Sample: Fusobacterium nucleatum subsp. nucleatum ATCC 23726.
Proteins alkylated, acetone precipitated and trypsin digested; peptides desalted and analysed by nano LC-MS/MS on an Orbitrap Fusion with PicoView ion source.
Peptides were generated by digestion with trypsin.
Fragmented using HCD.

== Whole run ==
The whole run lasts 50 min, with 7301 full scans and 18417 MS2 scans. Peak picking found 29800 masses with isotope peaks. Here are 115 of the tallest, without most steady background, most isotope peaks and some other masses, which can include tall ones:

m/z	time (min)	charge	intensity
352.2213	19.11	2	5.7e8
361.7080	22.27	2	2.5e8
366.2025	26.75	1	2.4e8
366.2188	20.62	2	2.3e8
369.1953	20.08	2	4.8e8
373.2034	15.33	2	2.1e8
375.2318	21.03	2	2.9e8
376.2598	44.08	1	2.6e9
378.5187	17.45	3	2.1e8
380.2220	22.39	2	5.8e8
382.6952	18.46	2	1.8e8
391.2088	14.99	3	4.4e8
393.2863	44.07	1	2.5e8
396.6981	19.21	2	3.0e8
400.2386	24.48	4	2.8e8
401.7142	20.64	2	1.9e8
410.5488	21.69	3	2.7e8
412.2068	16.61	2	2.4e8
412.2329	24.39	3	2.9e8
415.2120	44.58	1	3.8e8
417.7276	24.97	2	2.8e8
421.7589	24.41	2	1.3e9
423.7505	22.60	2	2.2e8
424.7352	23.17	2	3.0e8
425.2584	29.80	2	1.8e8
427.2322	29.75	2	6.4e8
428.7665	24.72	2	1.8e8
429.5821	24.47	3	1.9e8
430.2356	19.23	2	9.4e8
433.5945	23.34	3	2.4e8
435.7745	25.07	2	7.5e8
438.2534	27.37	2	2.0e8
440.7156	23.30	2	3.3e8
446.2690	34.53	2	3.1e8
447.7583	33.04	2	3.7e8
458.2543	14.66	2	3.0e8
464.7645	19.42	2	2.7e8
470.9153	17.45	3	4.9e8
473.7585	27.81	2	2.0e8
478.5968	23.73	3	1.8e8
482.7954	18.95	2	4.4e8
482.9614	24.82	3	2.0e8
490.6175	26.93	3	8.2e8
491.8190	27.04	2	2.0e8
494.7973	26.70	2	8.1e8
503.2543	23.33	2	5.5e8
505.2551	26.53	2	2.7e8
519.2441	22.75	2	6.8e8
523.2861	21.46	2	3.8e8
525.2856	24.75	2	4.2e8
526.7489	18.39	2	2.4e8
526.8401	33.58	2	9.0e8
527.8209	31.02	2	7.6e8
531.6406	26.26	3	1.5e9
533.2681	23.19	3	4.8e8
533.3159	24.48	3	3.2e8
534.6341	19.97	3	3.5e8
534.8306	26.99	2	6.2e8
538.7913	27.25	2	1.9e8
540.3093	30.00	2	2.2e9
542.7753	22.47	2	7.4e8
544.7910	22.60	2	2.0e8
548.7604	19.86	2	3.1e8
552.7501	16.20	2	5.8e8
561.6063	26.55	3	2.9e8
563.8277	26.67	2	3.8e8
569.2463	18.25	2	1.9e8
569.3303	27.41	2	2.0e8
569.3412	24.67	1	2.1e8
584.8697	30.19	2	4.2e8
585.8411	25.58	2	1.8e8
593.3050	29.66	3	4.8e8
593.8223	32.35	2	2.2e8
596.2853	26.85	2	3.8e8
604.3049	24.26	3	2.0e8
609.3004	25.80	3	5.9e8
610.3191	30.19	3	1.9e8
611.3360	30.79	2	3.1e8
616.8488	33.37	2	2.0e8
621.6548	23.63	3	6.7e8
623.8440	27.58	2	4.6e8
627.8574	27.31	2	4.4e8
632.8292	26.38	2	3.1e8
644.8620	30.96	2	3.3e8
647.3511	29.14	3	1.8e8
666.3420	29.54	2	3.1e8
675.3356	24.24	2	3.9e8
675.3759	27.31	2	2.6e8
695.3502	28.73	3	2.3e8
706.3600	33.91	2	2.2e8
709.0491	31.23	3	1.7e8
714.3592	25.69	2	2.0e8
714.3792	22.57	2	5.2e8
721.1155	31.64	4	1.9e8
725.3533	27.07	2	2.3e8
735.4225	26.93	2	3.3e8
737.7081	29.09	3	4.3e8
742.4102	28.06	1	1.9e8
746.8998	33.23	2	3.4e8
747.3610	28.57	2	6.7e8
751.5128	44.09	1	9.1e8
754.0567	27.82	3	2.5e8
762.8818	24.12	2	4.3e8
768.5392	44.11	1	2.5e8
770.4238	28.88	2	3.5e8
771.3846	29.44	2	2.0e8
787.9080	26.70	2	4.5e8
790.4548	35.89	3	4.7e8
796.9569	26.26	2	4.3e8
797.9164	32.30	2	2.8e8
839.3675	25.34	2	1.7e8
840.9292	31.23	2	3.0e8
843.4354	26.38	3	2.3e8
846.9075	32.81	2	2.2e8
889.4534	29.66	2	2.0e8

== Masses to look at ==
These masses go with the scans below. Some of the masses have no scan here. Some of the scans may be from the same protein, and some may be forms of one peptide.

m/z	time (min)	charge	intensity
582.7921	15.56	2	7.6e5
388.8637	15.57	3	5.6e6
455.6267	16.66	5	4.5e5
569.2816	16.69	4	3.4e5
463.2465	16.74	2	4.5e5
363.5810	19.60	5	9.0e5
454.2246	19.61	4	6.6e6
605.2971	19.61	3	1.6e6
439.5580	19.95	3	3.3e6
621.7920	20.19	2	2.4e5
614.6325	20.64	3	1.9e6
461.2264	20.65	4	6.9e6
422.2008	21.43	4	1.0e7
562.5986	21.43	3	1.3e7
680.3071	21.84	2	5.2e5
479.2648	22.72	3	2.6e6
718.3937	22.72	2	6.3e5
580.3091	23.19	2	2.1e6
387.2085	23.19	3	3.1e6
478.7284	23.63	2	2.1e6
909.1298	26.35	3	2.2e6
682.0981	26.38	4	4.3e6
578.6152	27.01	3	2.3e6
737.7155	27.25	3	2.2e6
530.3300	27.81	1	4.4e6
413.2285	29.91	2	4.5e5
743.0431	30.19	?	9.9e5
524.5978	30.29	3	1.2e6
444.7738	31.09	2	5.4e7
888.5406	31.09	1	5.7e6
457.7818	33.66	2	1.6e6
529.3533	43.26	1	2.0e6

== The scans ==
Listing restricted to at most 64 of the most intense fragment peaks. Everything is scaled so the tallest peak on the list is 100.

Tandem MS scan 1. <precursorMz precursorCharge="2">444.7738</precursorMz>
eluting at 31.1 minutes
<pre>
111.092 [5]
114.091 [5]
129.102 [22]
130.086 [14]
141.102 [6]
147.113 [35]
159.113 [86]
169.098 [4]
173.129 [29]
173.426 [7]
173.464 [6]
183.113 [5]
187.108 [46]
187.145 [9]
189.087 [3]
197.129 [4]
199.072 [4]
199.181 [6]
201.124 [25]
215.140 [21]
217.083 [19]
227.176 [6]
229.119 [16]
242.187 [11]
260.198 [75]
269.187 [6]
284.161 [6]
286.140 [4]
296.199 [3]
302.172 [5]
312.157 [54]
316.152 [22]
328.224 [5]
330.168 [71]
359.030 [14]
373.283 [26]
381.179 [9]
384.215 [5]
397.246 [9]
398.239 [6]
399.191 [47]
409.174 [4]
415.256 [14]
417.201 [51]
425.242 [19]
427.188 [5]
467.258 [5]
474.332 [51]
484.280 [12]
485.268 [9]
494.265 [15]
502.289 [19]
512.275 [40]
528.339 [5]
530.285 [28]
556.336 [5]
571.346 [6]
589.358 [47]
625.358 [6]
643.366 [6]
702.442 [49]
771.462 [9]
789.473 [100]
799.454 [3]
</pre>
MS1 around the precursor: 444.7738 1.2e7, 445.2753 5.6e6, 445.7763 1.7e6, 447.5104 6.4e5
Proposed peptides:
  VSLDTLLK - 0.99
Protein: Multifunctional fusion protein (msrB, D5RDT2)
Matched peaks: 129.10 = y1-18, 130.09 = y1-17, 147.11 = y1, 159.11 = a2, 169.10 = b2-18, 173.13 = int. SL-28, 183.11 = int. SL-18, 187.11 = b2, 187.15 = int. TL-28, 189.09 = int. DT-28, 197.13 = int. TL-18, 199.07 = int. DT-18, 199.18 = int. LL-28, 201.12 = int. SL, 215.14 = int. TL, 217.08 = int. DT, 227.18 = int. LL, 229.12 = int. LD, 242.19 = y2-18, 260.20 = y2, 312.16 = int. LDT-18, 316.15 = int. SLD, 328.22 = int. TLL, 330.17 = int. LDT, 373.28 = y3, 417.20 = int. SLDT, 474.33 = y4, 571.35 = y5-18, 589.36 = y5, 702.44 = y6, 771.46 = y7-18, 789.47 = y7

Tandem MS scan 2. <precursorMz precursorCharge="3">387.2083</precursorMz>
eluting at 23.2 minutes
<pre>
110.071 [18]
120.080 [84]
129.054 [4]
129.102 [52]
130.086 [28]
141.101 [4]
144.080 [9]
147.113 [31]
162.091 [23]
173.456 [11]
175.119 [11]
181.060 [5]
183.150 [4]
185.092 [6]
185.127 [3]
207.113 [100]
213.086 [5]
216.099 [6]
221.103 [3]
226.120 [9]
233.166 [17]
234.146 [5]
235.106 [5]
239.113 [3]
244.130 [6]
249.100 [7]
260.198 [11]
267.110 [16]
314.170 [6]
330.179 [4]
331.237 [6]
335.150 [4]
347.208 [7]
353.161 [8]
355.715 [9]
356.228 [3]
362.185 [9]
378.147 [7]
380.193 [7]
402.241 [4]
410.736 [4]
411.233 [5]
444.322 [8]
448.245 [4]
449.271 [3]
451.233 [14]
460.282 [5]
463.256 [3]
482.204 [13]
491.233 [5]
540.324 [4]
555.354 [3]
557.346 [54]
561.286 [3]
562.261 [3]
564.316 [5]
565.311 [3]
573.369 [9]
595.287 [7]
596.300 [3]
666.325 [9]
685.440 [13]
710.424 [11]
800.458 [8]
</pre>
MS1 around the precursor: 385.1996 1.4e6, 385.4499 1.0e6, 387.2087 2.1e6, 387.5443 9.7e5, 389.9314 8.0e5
Proposed peptides:
  SFSQHELALK - 0.99
Protein: Cys/Met metabolism PLP-dependent enzyme (HMPREF0397_2021, D5RFN6)
Matched peaks: 110.07 = imm H, 120.08 = imm F, 129.10 = y1-18, 130.09 = y1-17, 147.11 = y1, 207.11 = a2, 216.10 = int. SQ, 235.11 = b2, 239.11 = int. HE-28, 249.10 = int. HE-18, 260.20 = y2, 267.11 = int. HE, 314.17 = int. ELA, 331.24 = y3, 335.15 = int. SQH-18, 353.16 = int. SQH, 355.72 = y6^2, 362.19 = int. HEL-18, 380.19 = int. HEL, 410.74 = y7-18^2, 411.23 = y7-17^2, 444.32 = y4, 451.23 = int. HELA, 463.26 = y8^2, 482.20 = int. SQHE, 555.35 = y5-18, 573.37 = y5, 710.42 = y6

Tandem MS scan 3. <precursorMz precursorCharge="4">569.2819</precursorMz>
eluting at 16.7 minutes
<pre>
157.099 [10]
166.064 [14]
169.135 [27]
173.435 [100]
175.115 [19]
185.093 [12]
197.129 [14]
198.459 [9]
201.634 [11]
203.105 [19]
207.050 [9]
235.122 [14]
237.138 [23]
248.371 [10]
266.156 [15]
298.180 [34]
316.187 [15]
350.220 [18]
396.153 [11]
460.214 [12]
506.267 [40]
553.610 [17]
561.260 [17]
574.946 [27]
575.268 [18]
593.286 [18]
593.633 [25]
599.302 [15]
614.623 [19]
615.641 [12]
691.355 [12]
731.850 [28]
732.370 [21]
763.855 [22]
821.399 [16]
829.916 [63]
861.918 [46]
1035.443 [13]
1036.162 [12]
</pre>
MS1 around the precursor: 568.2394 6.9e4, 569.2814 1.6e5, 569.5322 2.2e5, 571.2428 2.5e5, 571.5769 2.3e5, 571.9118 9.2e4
Proposed peptides:
  TTLVHPVTSSHSHM(+15.99)PDEARR - 0.90
Protein: Cys/Met metabolism PLP-dependent enzyme (HMPREF0397_2021, D5RFN6)
Matched peaks: 185.09 = b2-18, 201.63 = y3^2, 203.11 = b2, 266.16 = y4^2, 298.18 = b3-18, 316.19 = b3, 350.22 = int. LVH, 574.95 = y15^3, 691.36 = y18^3, 731.85 = y13-64^2, 763.86 = y13^2, 829.92 = y15-64^2, 861.92 = y15^2

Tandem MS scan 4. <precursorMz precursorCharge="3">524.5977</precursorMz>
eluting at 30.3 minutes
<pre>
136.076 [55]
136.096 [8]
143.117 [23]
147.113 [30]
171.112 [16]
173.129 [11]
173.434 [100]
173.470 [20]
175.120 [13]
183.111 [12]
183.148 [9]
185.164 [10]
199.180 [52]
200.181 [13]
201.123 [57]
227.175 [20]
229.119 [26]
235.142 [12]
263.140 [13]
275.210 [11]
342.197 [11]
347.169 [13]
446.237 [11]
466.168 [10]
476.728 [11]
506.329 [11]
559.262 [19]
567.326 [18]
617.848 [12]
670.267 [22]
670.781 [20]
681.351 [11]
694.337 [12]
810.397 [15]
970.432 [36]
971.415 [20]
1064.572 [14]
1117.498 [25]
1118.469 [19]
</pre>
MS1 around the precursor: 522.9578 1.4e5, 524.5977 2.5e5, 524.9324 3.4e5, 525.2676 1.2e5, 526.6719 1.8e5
Proposed peptides:
  LLDIFC(+57.02)EDAGYKK - 0.99
Protein: Amidinotransferase (HMPREF0397_0388, D5RB03)
Matched peaks: 136.08 = imm Y, 147.11 = y1, 199.18 = a2, 200.18 = a2 iso1, 227.18 = b2, 275.21 = y2, 342.20 = b3, 559.26 = y9^2, 681.35 = y6, 810.40 = y7, 970.43 = y8, 1117.50 = y9

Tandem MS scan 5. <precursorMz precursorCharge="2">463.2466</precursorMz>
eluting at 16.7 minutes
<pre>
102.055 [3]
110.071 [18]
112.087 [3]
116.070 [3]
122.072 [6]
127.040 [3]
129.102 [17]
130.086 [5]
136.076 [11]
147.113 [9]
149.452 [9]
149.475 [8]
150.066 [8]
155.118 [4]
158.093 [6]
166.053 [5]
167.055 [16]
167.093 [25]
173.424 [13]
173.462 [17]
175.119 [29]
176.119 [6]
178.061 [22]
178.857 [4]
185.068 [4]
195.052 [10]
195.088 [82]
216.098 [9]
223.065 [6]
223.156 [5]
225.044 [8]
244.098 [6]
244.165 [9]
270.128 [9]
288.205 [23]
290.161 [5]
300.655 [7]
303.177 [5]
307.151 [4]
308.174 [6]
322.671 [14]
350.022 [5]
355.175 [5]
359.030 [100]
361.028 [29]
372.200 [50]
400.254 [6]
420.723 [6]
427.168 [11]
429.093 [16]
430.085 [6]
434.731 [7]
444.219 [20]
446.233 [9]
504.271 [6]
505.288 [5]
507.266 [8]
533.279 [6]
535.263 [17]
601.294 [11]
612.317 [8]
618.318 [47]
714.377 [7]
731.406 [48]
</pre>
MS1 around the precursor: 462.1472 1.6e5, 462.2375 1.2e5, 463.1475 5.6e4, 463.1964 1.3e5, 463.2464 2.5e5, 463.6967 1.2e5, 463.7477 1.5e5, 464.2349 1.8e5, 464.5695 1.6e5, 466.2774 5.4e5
Proposed peptides:
  GHINSEIR - 0.99
Protein: ATP-dependent 6-phosphofructokinase (pfkA, Q8RG98)
Matched peaks: 102.06 = imm E, 110.07 = imm H, 112.09 = imm R-17, 158.09 = y1-17, 167.09 = a2, 175.12 = y1, 195.09 = b2, 288.21 = y2, 290.16 = b3-18, 300.66 = y5-18^2, 308.17 = b3, 434.73 = y7^2, 504.27 = y4, 601.29 = y5-17, 618.32 = y5, 714.38 = y6-17, 731.41 = y6

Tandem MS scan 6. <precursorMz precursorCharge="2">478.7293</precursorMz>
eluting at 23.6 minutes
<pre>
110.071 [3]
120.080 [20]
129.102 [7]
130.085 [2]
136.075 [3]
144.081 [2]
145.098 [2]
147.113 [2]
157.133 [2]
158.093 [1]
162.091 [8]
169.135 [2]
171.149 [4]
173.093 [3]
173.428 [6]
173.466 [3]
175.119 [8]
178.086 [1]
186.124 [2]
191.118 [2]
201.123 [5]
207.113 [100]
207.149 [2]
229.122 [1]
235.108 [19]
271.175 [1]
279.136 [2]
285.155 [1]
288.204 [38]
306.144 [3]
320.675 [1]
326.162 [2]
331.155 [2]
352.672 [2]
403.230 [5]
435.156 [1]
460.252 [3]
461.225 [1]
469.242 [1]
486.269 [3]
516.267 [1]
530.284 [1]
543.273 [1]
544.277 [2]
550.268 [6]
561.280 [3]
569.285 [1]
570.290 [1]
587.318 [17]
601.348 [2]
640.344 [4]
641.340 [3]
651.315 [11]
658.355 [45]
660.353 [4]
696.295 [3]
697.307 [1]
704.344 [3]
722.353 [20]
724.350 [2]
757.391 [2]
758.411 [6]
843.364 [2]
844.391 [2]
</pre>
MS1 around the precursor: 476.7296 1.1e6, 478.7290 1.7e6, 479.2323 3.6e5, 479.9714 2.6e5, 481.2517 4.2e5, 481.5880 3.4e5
Proposed peptides:
  SFATM(+15.99)DLR - 0.99
Protein: Cys/Met metabolism PLP-dependent enzyme (HMPREF0397_2021, D5RFN6)
Matched peaks: 120.08 = imm F, 145.10 = int. AT-28, 158.09 = y1-17, 173.09 = int. AT, 175.12 = y1, 207.11 = a2, 235.11 = b2, 271.18 = y2-17, 288.20 = y2, 306.14 = b3, 326.16 = y5^2, 352.67 = y6-18^2, 403.23 = y3, 435.16 = int. ATM(+15.99)D, 486.27 = y4-64, 550.27 = y4, 587.32 = y5-64, 651.32 = y5, 658.36 = y6-64, 704.34 = y6-18, 722.35 = y6

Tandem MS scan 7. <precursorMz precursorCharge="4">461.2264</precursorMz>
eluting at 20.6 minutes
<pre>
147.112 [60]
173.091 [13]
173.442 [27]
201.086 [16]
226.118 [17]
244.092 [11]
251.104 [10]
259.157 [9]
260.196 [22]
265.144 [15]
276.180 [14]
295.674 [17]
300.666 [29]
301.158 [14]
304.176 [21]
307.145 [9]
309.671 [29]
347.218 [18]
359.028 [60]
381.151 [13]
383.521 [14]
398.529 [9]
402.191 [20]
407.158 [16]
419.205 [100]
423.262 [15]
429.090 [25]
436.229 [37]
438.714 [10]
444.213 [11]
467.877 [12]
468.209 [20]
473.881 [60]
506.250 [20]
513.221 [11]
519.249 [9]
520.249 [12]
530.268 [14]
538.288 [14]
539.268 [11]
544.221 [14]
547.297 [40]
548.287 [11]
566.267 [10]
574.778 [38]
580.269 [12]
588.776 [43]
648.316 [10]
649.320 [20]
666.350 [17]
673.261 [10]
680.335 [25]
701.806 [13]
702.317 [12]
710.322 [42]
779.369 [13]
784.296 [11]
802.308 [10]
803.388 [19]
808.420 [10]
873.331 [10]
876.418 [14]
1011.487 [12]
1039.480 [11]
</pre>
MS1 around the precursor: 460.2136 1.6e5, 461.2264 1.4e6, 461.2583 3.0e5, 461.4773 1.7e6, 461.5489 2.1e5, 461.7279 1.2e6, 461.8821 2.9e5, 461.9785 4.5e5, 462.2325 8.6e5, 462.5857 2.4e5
Proposed peptides:
  RFDKAEEYHQDYLK - 0.99
Protein: Multifunctional fusion protein (msrB, D5RDT2)
Matched peaks: 147.11 = y1, 173.09 = int. AE-28, 201.09 = int. AE, 244.09 = int. QD, 260.20 = y2, 265.14 = b4-18^2, 276.18 = a2, 300.67 = b5-18^2, 301.16 = b5-17^2, 304.18 = b2, 309.67 = b5^2, 381.15 = int. HQD, 407.16 = int. QDY, 419.21 = b3, 423.26 = y3, 438.71 = b7^2, 473.88 = b11^3, 520.25 = b8^2, 530.27 = b4-17, 538.29 = y4, 547.30 = b4, 580.27 = b9-17^2, 588.78 = b9^2, 649.32 = y5-17, 666.35 = y5, 701.81 = b11-17^2, 710.32 = b11^2, 876.42 = b7, 1011.49 = a8, 1039.48 = b8

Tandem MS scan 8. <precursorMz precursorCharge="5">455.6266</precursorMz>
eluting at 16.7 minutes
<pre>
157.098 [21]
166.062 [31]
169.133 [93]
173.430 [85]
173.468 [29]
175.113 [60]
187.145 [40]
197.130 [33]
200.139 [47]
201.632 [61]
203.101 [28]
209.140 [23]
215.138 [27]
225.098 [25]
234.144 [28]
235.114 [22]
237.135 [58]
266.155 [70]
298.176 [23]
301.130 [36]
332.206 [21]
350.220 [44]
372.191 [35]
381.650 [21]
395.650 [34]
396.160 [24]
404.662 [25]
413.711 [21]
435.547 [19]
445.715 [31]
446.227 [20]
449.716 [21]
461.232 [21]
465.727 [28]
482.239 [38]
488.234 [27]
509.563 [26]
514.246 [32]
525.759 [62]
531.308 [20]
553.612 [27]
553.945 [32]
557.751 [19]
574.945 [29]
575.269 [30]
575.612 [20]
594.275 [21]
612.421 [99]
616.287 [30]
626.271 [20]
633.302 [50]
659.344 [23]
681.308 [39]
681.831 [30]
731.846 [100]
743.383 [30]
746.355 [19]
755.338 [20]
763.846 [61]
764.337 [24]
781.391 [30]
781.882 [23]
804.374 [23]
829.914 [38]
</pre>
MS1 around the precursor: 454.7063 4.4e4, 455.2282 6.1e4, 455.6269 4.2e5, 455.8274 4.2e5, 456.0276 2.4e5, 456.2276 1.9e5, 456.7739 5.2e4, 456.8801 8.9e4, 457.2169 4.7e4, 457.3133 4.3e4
The same neutral mass as scan 3, at another charge and at about the same time. Shared peaks include scan 3's b2, y3^2, y4^2, y13^2 and y15^3.
Proposed peptides:
  TTLVHPVTSSHSHM(+15.99)PDEARR - 0.90
Protein: Cys/Met metabolism PLP-dependent enzyme (HMPREF0397_2021, D5RFN6)
Matched peaks: 201.63 = y3^2, 203.10 = b2, 266.16 = y4^2, 298.18 = b3-18, 350.22 = int. LVH, 372.19 = y6^2, 413.71 = y7-64^2, 445.72 = y7^2, 509.56 = y13^3, 514.25 = y8^2, 525.76 = y9-64^2, 531.31 = y4, 557.75 = y9^2, 574.95 = y15^3, 731.85 = y13-64^2, 743.38 = y6, 755.34 = y13-17^2, 763.85 = y13^2, 804.37 = y14-18^2

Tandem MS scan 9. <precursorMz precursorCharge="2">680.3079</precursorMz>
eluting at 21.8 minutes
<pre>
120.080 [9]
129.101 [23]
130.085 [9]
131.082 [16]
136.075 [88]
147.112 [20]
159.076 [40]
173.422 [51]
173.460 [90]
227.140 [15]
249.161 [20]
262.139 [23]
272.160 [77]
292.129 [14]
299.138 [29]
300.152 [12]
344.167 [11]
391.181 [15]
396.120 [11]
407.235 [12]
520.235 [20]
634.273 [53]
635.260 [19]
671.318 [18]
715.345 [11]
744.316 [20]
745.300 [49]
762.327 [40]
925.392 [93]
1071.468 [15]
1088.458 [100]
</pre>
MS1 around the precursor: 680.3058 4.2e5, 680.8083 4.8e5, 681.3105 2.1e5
Proposed peptides:
  TGIYYQNEEDK - 0.99
Protein: Multifunctional fusion protein (msrB, D5RDT2)
Matched peaks: 129.10 = y1-18, 130.09 = y1-17, 131.08 = a2, 136.08 = imm Y, 147.11 = y1, 159.08 = b2, 262.14 = y2, 272.16 = b3, 292.13 = int. YQ, 391.18 = y3, 634.27 = y5, 744.32 = y6-18, 745.30 = y6-17, 762.33 = y6, 925.39 = y7, 1088.46 = y8

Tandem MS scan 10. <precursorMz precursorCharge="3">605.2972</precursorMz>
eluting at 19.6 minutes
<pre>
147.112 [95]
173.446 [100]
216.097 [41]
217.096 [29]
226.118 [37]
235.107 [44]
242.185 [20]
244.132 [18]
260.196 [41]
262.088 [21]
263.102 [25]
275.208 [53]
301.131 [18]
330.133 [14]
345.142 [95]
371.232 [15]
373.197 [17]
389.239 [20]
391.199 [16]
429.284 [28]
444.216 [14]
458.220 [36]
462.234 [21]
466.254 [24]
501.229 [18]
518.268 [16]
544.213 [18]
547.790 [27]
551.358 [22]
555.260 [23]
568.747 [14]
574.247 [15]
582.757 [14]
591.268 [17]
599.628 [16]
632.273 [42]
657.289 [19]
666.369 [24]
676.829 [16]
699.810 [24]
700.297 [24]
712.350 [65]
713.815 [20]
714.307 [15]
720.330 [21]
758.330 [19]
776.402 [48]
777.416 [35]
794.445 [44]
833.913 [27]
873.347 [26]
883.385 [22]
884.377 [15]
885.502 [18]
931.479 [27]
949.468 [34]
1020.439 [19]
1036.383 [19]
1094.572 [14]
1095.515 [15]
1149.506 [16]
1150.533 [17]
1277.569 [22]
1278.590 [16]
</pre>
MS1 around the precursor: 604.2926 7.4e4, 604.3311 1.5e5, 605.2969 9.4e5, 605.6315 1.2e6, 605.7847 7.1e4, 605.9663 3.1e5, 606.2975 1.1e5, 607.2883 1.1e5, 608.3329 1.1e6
Proposed peptides:
  FDKAEEYHQDYLKK - 0.99
Protein: Multifunctional fusion protein (msrB, D5RDT2)
Matched peaks: 147.11 = y1, 235.11 = a2, 242.19 = int. LK, 244.13 = int. DK, 263.10 = b2, 275.21 = y2, 301.13 = int. YH, 330.13 = int. AEE, 391.20 = b3, 444.22 = b4-18, 462.23 = b4, 466.25 = y7^2, 544.21 = int. YHQD, 547.79 = y8^2, 551.36 = y4, 574.25 = b5-17, 591.27 = b5, 599.63 = prec-17^3, 632.27 = b10^2, 666.37 = y5, 676.83 = y10^2, 712.35 = y11^2, 720.33 = b6, 776.40 = y12^2, 777.42 = y6-17, 794.45 = y6, 833.91 = y13^2, 883.39 = b7, 1020.44 = b8, 1094.57 = y8

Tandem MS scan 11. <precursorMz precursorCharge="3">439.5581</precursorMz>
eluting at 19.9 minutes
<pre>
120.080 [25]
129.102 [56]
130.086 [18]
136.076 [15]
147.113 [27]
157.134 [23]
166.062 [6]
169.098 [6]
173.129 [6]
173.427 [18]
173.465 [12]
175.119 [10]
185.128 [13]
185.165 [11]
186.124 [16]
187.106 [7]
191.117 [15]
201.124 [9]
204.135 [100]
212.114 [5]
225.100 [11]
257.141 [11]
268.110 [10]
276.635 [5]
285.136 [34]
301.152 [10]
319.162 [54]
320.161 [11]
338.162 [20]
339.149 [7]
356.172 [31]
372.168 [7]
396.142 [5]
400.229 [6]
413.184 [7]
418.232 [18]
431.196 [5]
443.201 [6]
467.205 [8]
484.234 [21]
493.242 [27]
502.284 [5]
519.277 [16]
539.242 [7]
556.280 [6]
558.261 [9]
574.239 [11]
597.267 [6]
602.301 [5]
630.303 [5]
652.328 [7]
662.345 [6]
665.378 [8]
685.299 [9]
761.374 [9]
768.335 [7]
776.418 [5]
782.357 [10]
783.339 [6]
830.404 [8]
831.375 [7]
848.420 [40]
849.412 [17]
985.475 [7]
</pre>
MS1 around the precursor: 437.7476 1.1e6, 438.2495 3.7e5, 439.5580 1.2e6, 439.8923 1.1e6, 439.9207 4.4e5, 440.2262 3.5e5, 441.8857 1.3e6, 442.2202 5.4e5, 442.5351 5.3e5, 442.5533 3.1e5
Proposed peptides:
  IAFHSNQTVDGK - 0.99
Protein: Amidinotransferase (HMPREF0397_0388, D5RB03)
Matched peaks: 120.08 = imm F, 129.10 = y1-18, 130.09 = y1-17, 147.11 = y1, 157.13 = a2, 173.13 = int. TV-28, 185.13 = b2, 186.12 = y2-18, 187.11 = y2-17, 201.12 = int. TV, 204.14 = y2, 225.10 = int. HS, 257.14 = int. FH-28, 285.14 = int. FH, 301.15 = y3-18, 319.16 = y3, 356.17 = int. AFH, 372.17 = int. FHS, 418.23 = y4, 484.23 = y9-18^2, 493.24 = y9^2, 519.28 = y5, 556.28 = b5, 558.26 = y10-17^2, 602.30 = y11^2, 630.30 = y6-17, 652.33 = b6-18, 761.37 = y7, 830.40 = y8-18, 831.38 = y8-17, 848.42 = y8, 985.48 = y9

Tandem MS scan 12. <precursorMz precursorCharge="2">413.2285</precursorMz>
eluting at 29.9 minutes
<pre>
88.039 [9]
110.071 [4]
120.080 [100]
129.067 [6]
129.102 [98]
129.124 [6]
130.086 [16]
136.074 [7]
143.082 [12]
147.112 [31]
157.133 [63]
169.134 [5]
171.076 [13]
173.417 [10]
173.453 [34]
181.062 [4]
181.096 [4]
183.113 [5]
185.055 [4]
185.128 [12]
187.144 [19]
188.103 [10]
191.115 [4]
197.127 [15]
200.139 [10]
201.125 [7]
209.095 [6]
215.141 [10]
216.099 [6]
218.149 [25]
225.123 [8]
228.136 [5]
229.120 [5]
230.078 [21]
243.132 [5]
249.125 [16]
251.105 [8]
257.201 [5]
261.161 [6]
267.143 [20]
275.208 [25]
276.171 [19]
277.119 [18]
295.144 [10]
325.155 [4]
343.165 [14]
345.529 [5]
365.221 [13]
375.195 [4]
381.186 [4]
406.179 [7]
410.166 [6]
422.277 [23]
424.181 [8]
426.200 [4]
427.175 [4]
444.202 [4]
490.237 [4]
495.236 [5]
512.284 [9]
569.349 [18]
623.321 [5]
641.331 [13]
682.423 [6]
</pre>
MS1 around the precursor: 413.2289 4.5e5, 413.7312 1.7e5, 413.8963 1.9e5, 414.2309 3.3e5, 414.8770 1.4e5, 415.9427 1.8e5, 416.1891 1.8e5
Proposed peptides:
  ALEFFAK - 0.90
Protein: Tetratricopeptide repeat protein (HMPREF0397_0477, D5RB92)
Matched peaks: 120.08 = imm F, 129.10 = y1-18, 130.09 = y1-17, 147.11 = y1, 157.13 = a2, 185.13 = b2, 200.14 = y2-18, 201.13 = y2-17, 218.15 = y2, 365.22 = y3, 512.28 = y4, 623.32 = y5-18, 641.33 = y5

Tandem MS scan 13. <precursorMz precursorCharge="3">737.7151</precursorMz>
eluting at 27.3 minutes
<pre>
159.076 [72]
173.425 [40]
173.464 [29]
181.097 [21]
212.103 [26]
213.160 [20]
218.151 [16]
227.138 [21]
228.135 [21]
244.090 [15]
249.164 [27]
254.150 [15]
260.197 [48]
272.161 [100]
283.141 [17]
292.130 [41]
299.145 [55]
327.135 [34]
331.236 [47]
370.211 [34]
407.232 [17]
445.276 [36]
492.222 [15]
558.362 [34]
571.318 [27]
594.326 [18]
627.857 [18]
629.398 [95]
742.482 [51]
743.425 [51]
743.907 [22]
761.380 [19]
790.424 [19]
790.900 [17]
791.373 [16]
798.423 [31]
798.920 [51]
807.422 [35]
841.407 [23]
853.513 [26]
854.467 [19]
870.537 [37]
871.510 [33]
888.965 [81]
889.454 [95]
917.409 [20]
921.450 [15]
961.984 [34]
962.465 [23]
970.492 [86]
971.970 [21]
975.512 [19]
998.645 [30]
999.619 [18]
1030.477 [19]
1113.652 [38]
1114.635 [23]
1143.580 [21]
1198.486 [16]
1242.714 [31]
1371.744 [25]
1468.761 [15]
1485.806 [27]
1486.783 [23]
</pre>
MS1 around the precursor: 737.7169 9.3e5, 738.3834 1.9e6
Against scan 9, this peptide measures about 851.52 Da heavier. Recurring here: scan 9's b2 and b3. Moved by the same mass: scan 9's y1 to 998.65 (y9 here), y2 to 1113.65 (y10 here), y3 to 1242.71 (y11 here), y5 to 1485.81 (y13 here).
Proposed peptides:
  TGIYYQNEEDKQIALNAIK - 0.99
Protein: Multifunctional fusion protein (msrB, D5RDT2)
Matched peaks: 159.08 = b2, 228.14 = int. LN, 254.15 = b3-18, 260.20 = y2, 272.16 = b3, 292.13 = int. YQ, 327.14 = int. YY, 331.24 = y3, 370.21 = int. ALNA, 445.28 = y4, 558.36 = y5, 629.40 = y6, 742.48 = y7, 798.42 = y14-18^2, 798.92 = y14-17^2, 807.42 = y14^2, 853.51 = y8-17, 870.54 = y8, 888.97 = y15^2, 961.98 = y16-17^2, 970.49 = y16^2, 998.65 = y9, 1113.65 = y10, 1242.71 = y11, 1371.74 = y12, 1468.76 = y13-17, 1485.81 = y13

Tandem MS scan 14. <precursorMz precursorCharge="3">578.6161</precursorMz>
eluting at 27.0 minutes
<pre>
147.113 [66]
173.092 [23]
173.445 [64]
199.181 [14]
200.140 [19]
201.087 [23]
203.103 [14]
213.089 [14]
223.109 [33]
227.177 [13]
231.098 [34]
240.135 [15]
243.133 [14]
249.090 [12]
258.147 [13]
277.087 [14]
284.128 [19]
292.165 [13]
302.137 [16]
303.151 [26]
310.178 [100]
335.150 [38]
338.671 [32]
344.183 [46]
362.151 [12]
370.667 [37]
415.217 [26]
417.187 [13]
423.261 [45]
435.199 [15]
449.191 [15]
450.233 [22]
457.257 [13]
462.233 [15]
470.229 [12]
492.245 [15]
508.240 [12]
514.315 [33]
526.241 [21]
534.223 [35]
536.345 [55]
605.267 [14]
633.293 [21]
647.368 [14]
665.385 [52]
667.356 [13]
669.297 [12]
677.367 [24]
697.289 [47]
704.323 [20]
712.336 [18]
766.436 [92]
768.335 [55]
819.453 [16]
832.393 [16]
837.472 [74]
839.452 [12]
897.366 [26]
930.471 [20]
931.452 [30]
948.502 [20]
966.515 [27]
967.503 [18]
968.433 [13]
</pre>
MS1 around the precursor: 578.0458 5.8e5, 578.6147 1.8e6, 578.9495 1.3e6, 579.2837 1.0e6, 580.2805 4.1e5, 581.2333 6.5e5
Proposed peptides:
  M(+15.99)EKEYAEATELLYK - 0.99
Protein: Cys/Met metabolism PLP-dependent enzyme (HMPREF0397_2021, D5RFN6)
Matched peaks: 147.11 = y1, 173.09 = int. AT, 199.18 = int. LL-28, 201.09 = int. AE, 203.10 = int. TE-28, 213.09 = b2-64, 227.18 = int. LL, 231.10 = int. TE, 240.14 = int. EK-18, 243.13 = int. EL, 249.09 = a2, 258.15 = int. EK, 277.09 = b2, 292.17 = y2-18, 302.14 = int. EAT, 310.18 = y2, 344.18 = int. TEL, 415.22 = int. ATEL, 423.26 = y3, 449.19 = b7^2, 470.23 = b4-64, 492.25 = int. KEYA, 534.22 = b4, 536.35 = y4, 633.29 = b5-64, 665.39 = y5, 697.29 = b5, 704.32 = b12-17^2, 766.44 = y6, 819.45 = y7-18, 837.47 = y7, 897.37 = b7, 948.50 = y8-18, 966.52 = y8

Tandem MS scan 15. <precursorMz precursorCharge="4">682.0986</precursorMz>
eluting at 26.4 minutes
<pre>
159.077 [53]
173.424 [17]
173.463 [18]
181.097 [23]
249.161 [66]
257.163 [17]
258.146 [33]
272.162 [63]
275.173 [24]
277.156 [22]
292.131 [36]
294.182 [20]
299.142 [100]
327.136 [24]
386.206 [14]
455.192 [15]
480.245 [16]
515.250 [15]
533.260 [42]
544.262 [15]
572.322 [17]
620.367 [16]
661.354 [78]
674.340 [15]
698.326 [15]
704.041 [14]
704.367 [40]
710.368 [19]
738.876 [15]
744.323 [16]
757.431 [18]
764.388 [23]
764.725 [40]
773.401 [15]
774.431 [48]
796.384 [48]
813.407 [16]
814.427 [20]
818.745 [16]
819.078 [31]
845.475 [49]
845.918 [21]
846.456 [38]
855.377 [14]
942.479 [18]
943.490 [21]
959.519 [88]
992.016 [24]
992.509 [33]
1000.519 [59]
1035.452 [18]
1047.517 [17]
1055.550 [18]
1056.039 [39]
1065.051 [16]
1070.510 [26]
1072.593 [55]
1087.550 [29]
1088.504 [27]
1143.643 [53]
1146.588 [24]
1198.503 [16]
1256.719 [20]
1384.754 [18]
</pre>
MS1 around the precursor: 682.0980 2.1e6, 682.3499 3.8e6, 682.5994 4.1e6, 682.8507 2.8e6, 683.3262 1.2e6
Relative to scan 13, this peptide measures about 514.24 Da heavier. Shared peaks include scan 13's b2 and b3. Shifted by that mass: that scan's y2 to 774.43 (y6 here), y3 to 845.48 (y7 here), y4 to 959.52 (y8 here), y5 to 1072.59 (y9 here), y6 to 1143.64 (y10 here).
Proposed peptides:
  TGIYYQNEEDKQIALNAIKEEQK - 0.99
Protein: Multifunctional fusion protein (msrB, D5RDT2)
Matched peaks: 159.08 = b2, 249.16 = int. IY-28, 257.16 = y2-18, 258.15 = y2-17, 272.16 = b3, 275.17 = y2, 277.16 = int. IY, 292.13 = int. YQ, 299.14 = int. YY-28, 327.14 = int. YY, 386.21 = y3-18, 455.19 = int. YYQ, 515.25 = y4-18, 533.26 = y4, 572.32 = y10^2, 661.35 = y5, 764.39 = y19^3, 764.73 = y19^3 iso1, 774.43 = y6, 818.75 = y20^3, 819.08 = y20^3 iso1, 845.48 = y7, 942.48 = y8-17, 943.49 = y16^2, 959.52 = y8, 992.02 = y17-17^2, 992.51 = y17-17^2 iso1, 1000.52 = y17^2, 1055.55 = y18-18^2, 1056.04 = y18-17^2, 1072.59 = y9, 1143.64 = y10, 1256.72 = y11

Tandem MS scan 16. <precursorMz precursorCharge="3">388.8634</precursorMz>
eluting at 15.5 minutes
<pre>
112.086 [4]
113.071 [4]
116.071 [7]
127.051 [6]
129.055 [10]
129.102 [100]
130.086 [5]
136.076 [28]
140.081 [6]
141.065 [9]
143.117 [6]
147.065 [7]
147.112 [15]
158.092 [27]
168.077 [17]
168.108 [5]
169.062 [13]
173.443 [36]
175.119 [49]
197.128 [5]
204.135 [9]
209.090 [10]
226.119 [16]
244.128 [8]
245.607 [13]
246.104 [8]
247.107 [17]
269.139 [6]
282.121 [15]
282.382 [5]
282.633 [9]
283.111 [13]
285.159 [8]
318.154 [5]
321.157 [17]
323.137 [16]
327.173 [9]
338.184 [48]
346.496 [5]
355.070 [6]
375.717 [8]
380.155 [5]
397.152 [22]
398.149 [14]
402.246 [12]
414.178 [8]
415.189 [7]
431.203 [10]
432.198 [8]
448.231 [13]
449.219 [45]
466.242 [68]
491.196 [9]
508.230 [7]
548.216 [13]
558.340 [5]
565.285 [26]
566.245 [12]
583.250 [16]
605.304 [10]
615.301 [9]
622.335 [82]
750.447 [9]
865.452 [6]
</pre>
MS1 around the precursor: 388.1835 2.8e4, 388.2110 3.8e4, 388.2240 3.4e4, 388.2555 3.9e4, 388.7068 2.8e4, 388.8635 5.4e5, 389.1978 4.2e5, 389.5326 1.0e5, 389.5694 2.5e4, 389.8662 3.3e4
Proposed peptides:
  QGNDKGVQYR - 0.99
Protein: Multifunctional fusion protein (msrB, D5RDT2)
Matched peaks: 112.09 = imm R-17, 136.08 = imm Y, 158.09 = a2, 168.08 = b2-18, 169.06 = b2-17, 175.12 = y1, 244.13 = int. DK, 282.12 = b3-18, 285.16 = int. GVQ, 321.16 = y2-17, 327.17 = y8^3, 338.18 = y2, 375.72 = y6^2, 397.15 = b4-18, 448.23 = y3-18, 449.22 = y3-17, 466.24 = y3, 583.25 = b6-17, 605.30 = y5-17, 622.34 = y5, 865.45 = y7

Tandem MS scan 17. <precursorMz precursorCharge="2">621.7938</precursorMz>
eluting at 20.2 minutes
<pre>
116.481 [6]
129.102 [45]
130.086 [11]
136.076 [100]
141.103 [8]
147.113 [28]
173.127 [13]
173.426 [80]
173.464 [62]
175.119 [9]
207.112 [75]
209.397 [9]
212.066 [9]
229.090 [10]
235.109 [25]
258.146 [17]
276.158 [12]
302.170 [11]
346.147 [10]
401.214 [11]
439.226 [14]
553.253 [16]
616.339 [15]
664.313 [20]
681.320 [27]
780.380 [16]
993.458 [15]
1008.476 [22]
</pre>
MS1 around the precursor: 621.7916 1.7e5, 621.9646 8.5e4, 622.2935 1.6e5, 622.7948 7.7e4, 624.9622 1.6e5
Proposed peptides:
  AYNNVQNYEK - 0.99
Protein: Tetratricopeptide repeat protein (HMPREF0397_0477, D5RB92)
Matched peaks: 129.10 = y1-18, 130.09 = y1-17, 136.08 = imm Y, 147.11 = y1, 207.11 = a2, 235.11 = b2, 258.15 = y2-18, 276.16 = y2, 439.23 = y3, 553.25 = y4, 681.32 = y5, 780.38 = y6, 1008.48 = y8

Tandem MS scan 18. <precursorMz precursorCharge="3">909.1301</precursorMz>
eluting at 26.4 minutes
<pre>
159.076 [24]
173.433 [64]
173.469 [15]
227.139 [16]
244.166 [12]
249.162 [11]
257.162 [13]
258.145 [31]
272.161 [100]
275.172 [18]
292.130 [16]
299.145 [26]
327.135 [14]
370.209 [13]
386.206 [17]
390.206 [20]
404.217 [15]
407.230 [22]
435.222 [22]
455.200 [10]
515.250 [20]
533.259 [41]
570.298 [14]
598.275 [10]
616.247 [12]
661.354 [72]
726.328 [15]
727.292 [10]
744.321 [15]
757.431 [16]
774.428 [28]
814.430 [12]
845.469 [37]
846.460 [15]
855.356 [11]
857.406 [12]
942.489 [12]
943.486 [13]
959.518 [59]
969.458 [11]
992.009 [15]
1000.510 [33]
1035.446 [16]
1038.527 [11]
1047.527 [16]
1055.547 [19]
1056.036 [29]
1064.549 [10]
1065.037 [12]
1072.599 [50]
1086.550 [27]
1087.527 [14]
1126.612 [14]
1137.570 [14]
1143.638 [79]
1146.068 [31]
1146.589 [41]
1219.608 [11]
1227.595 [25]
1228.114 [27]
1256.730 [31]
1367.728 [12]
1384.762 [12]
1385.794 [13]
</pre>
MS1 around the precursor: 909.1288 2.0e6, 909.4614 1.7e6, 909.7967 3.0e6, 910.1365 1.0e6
Same neutral mass as scan 15, in a different charge state and at about the same time. Shared peaks include that scan's y6, y7, y8, y9, y10, y11, y16^2 and y17^2.
Proposed peptides:
  TGIYYQNEEDKQIALNAIKEEQK - 0.99
Protein: Multifunctional fusion protein (msrB, D5RDT2)
Matched peaks: 159.08 = b2, 244.17 = a3, 257.16 = y2-18, 258.15 = y2-17, 272.16 = b3, 275.17 = y2, 292.13 = int. YQ, 327.14 = int. YY, 370.21 = int. ALNA, 386.21 = y3-18, 404.22 = y3, 407.23 = a4, 435.22 = b4, 515.25 = y4-18, 533.26 = y4, 661.35 = y5, 726.33 = b12-18^2, 774.43 = y6, 845.47 = y7, 942.49 = y8-17, 943.49 = y16^2, 959.52 = y8, 992.01 = y17-17^2, 1000.51 = y17^2, 1055.55 = y18-18^2, 1056.04 = y18-17^2, 1064.55 = y18^2, 1072.60 = y9, 1126.61 = y10-17, 1137.57 = y19-17^2, 1143.64 = y10, 1146.07 = y19^2, 1227.60 = y20^2, 1256.73 = y11, 1367.73 = y12-17, 1384.76 = y12

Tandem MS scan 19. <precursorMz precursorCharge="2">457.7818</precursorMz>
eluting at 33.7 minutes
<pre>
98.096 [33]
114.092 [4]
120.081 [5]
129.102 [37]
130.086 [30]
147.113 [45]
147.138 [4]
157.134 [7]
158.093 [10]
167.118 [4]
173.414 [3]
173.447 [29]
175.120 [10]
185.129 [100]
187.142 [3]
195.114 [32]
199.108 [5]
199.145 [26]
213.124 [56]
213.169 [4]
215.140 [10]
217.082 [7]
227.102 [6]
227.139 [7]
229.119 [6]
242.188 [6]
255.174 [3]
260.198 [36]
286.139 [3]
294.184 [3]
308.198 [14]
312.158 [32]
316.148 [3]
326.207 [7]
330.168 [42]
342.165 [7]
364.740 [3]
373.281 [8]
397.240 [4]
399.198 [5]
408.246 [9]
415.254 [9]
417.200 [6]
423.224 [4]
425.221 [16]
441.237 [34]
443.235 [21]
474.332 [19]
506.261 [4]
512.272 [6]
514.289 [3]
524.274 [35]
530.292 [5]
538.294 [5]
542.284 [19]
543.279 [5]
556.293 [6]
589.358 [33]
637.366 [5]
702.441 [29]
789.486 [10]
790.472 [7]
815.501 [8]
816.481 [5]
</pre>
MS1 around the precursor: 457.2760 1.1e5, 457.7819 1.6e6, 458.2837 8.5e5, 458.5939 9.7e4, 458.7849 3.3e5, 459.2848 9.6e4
Against scan 1, the neutral mass is about 26.02 Da heavier. The peaks in common include that scan's y1, y2, y3, y4, y5, y6 and y7. Shifted by that mass: that scan's b2 to 213.12.
Proposed peptides:
  (+26.02)-VSLDTLLK - 0.90
Protein: Multifunctional fusion protein (msrB, D5RDT2)
Matched peaks: 98.10 = a1, 129.10 = y1-18, 130.09 = y1-17, 147.11 = y1, 185.13 = a2, 195.11 = b2-18, 213.12 = b2, 215.14 = int. TL, 217.08 = int. DT, 229.12 = int. LD, 242.19 = y2-18, 260.20 = y2, 308.20 = b3-18, 312.16 = int. LDT-18, 326.21 = b3, 330.17 = int. LDT, 373.28 = y3, 417.20 = int. SLDT, 423.22 = b4-18, 441.24 = b4, 474.33 = y4, 514.29 = a5, 524.27 = b5-18, 542.28 = b5, 589.36 = y5, 637.37 = b6-18, 702.44 = y6, 789.49 = y7

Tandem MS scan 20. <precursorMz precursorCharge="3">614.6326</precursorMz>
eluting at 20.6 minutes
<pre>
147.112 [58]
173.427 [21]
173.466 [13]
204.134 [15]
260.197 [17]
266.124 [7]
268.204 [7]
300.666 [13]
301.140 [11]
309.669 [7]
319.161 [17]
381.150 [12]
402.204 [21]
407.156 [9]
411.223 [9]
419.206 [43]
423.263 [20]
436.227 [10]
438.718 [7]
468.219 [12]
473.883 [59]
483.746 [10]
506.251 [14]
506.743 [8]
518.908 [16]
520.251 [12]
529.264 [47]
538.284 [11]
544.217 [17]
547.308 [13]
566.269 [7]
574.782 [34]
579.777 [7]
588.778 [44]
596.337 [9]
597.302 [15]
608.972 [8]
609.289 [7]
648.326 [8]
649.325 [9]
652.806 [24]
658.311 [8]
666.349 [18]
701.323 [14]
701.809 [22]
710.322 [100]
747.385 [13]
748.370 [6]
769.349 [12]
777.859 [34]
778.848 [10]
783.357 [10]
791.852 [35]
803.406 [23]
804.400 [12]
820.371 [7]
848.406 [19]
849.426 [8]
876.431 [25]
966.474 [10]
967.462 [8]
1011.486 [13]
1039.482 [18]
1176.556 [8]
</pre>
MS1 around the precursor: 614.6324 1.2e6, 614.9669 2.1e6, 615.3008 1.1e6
The same neutral mass as scan 7, in a different charge state and at about the same time. Shared peaks include that scan's b8^2, b9^2, b11^2, y1, y2, y3, y4 and y5.
Proposed peptides:
  RFDKAEEYHQDYLK - 0.99
Protein: Multifunctional fusion protein (msrB, D5RDT2)
Matched peaks: 147.11 = y1, 260.20 = y2, 266.12 = int. HQ, 300.67 = b5-18^2, 309.67 = b5^2, 402.20 = y6^2, 407.16 = int. QDY, 419.21 = b3, 423.26 = y3, 438.72 = b7^2, 483.75 = y7^2, 520.25 = b8^2, 538.28 = y4, 544.22 = int. YHQD, 547.31 = b4, 579.78 = b9-18^2, 588.78 = b9^2, 608.97 = prec-17^3, 648.33 = y5-18, 649.33 = y5-17, 652.81 = b10^2, 666.35 = y5, 701.32 = b11-18^2, 701.81 = b11-17^2, 710.32 = b11^2, 747.39 = b6, 791.85 = b12^2, 803.41 = y6, 848.41 = b13^2, 876.43 = b7, 966.47 = y7, 1039.48 = b8, 1176.56 = b9

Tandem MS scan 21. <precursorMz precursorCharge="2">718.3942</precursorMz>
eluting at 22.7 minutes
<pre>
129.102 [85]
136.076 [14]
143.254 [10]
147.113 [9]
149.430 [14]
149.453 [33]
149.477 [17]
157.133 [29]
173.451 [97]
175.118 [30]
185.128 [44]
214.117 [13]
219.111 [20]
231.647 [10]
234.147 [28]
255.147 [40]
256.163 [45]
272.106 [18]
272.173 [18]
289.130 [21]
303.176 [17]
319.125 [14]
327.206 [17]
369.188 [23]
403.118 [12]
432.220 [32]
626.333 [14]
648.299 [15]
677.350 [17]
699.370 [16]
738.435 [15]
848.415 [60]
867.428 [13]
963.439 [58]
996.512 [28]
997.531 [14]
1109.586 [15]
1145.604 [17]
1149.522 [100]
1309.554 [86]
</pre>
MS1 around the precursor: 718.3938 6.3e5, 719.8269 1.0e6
Proposed peptides:
  LAAALEENKYVSK - 0.99
Protein: Cys/Met metabolism PLP-dependent enzyme (HMPREF0397_2021, D5RFN6)
Matched peaks: 129.10 = y1-18, 136.08 = imm Y, 147.11 = y1, 157.13 = a2, 185.13 = b2, 214.12 = int. AAA, 234.15 = y2, 256.16 = b3, 327.21 = b4, 626.33 = y11^2, 996.51 = y8, 1109.59 = y9

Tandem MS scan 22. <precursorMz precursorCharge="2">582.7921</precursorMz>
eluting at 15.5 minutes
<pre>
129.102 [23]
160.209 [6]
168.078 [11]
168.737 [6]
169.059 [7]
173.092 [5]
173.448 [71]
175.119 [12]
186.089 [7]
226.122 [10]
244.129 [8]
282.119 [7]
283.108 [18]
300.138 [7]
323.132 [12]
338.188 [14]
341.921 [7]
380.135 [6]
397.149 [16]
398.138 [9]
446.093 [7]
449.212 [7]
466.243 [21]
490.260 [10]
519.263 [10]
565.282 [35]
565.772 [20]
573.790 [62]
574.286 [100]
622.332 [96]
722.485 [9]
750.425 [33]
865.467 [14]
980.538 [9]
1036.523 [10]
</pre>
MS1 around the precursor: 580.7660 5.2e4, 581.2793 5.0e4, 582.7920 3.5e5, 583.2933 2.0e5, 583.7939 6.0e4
Same neutral mass as scan 16, in a different charge state and at about the same time. Recurring here: scan 16's y1, y2, y3, y5 and y7.
Proposed peptides:
  QGNDKGVQYR - 0.99
Protein: Multifunctional fusion protein (msrB, D5RDT2)
Matched peaks: 168.08 = b2-18, 169.06 = b2-17, 175.12 = y1, 186.09 = b2, 244.13 = int. DK, 282.12 = b3-18, 283.11 = b3-17, 338.19 = y2, 397.15 = b4-18, 398.14 = b4-17, 449.21 = y3-17, 466.24 = y3, 490.26 = y8^2, 573.79 = prec-18^2, 574.29 = prec-17^2, 622.33 = y5, 750.43 = y6, 865.47 = y7, 1036.52 = y9

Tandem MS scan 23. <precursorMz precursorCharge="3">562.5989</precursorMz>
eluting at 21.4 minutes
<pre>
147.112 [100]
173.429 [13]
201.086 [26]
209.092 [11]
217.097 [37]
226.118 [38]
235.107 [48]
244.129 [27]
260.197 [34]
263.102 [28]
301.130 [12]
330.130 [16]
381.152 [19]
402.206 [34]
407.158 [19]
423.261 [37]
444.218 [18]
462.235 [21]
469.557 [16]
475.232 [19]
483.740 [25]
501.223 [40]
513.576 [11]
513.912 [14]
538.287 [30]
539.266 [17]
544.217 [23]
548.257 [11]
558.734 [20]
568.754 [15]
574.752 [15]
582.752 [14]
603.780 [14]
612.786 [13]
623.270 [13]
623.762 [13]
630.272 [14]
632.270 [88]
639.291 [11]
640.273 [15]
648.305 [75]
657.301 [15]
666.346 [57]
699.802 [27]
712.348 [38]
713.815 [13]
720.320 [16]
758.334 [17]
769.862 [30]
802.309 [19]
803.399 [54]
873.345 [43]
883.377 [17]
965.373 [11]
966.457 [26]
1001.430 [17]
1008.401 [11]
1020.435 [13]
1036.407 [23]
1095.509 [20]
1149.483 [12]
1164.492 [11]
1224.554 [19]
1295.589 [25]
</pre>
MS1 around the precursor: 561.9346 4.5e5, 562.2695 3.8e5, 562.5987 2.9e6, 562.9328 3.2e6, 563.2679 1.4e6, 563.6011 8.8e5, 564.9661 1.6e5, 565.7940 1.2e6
Relative to scan 10, the neutral mass is about 128.09 Da lighter. Shared peaks include scan 10's b2, b4, b6, b7, b8, b10^2 and y1. Moved by the same mass, divided by the ion's charge: that scan's y4 to 423.26 (y3 here), y5 to 538.29 (y4 here), y6 to 666.35 (y5 here), y7^2 to 402.21 (y6^2 here), y8 to 966.46 (y7 here).
Proposed peptides:
  FDKAEEYHQDYLK - 0.99
Protein: Multifunctional fusion protein (msrB, D5RDT2)
Matched peaks: 147.11 = y1, 201.09 = int. AE, 235.11 = a2, 244.13 = int. DK, 260.20 = y2, 263.10 = b2, 301.13 = int. YH, 330.13 = int. AEE, 381.15 = int. HQD, 402.21 = y6^2, 407.16 = int. QDY, 423.26 = y3, 444.22 = b4-18, 462.24 = b4, 475.23 = y11^3, 483.74 = y7^2, 513.58 = y12^3, 513.91 = y12^3 iso1, 538.29 = y4, 544.22 = int. YHQD, 548.26 = y8^2, 574.75 = b9^2, 603.78 = y9-18^2, 612.79 = y9^2, 623.27 = b10-18^2, 623.76 = b10-17^2, 632.27 = b10^2, 639.29 = y10-18^2, 648.31 = y10^2, 666.35 = y5, 712.35 = y11^2, 720.32 = b6, 769.86 = y12^2, 803.40 = y6, 883.38 = b7, 966.46 = y7, 1020.44 = b8, 1095.51 = y8, 1224.55 = y9, 1295.59 = y10

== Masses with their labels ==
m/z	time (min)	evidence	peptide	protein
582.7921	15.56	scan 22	QGNDKGVQYR	msrB
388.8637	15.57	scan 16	QGNDKGVQYR	msrB
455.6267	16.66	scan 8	TTLVHPVTSSHSHM(+15.99)PDEARR	Cys/Met metabolism PLP-dependent enzyme (D5RFN6)
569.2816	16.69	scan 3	TTLVHPVTSSHSHM(+15.99)PDEARR	Cys/Met metabolism PLP-dependent enzyme (D5RFN6)
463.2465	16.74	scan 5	GHINSEIR	pfkA
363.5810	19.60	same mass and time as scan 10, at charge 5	FDKAEEYHQDYLKK	msrB
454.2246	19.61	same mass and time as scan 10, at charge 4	FDKAEEYHQDYLKK	msrB
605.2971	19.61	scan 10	FDKAEEYHQDYLKK	msrB
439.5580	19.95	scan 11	IAFHSNQTVDGK	Amidinotransferase (D5RB03)
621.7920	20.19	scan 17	AYNNVQNYEK	Tetratricopeptide repeat protein (D5RB92)
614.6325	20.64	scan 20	RFDKAEEYHQDYLK	msrB
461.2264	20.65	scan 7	RFDKAEEYHQDYLK	msrB
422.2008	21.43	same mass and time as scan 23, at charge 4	FDKAEEYHQDYLK	msrB
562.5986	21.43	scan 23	FDKAEEYHQDYLK	msrB
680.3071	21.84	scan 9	TGIYYQNEEDK	msrB
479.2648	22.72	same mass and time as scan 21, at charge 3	LAAALEENKYVSK	Cys/Met metabolism PLP-dependent enzyme (D5RFN6)
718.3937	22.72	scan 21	LAAALEENKYVSK	Cys/Met metabolism PLP-dependent enzyme (D5RFN6)
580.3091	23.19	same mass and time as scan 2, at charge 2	SFSQHELALK	Cys/Met metabolism PLP-dependent enzyme (D5RFN6)
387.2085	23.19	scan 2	SFSQHELALK	Cys/Met metabolism PLP-dependent enzyme (D5RFN6)
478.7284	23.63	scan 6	SFATM(+15.99)DLR	Cys/Met metabolism PLP-dependent enzyme (D5RFN6)
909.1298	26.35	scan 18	TGIYYQNEEDKQIALNAIKEEQK	msrB
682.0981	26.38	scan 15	TGIYYQNEEDKQIALNAIKEEQK	msrB
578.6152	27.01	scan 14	M(+15.99)EKEYAEATELLYK	Cys/Met metabolism PLP-dependent enzyme (D5RFN6)
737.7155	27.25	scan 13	TGIYYQNEEDKQIALNAIK	msrB
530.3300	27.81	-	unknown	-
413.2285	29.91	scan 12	ALEFFAK	Tetratricopeptide repeat protein (D5RB92)
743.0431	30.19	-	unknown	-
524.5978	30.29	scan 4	LLDIFC(+57.02)EDAGYKK	Amidinotransferase (D5RB03)
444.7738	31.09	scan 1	VSLDTLLK	msrB
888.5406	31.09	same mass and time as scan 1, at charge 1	VSLDTLLK	msrB
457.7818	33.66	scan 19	(+26.02)-VSLDTLLK	msrB
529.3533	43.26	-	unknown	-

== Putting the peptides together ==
- Scans 1, 7, 9, 10, 13, 15, 16, 18, 19, 20, 22 and 23: 8 peptides of Multifunctional fusion protein (msrB, D5RDT2). These scans cover residues 245-252, 266-298 and 313-327 of its 494 residues.
- Scans 2, 3, 6, 8, 14 and 21: 5 peptides of Cys/Met metabolism PLP-dependent enzyme (HMPREF0397_2021, D5RFN6). These scans cover residues 1-14, 252-259, 270-282, 290-299 and 343-362 of its 396 residues.
- Scans 4 and 11: 2 peptides of Amidinotransferase (HMPREF0397_0388, D5RB03). These scans cover residues 165-189 of its 310 residues.
- Scans 12 and 17: 2 peptides of Tetratricopeptide repeat protein (HMPREF0397_0477, D5RB92). These scans cover residues 44-53 and 341-347 of its 813 residues.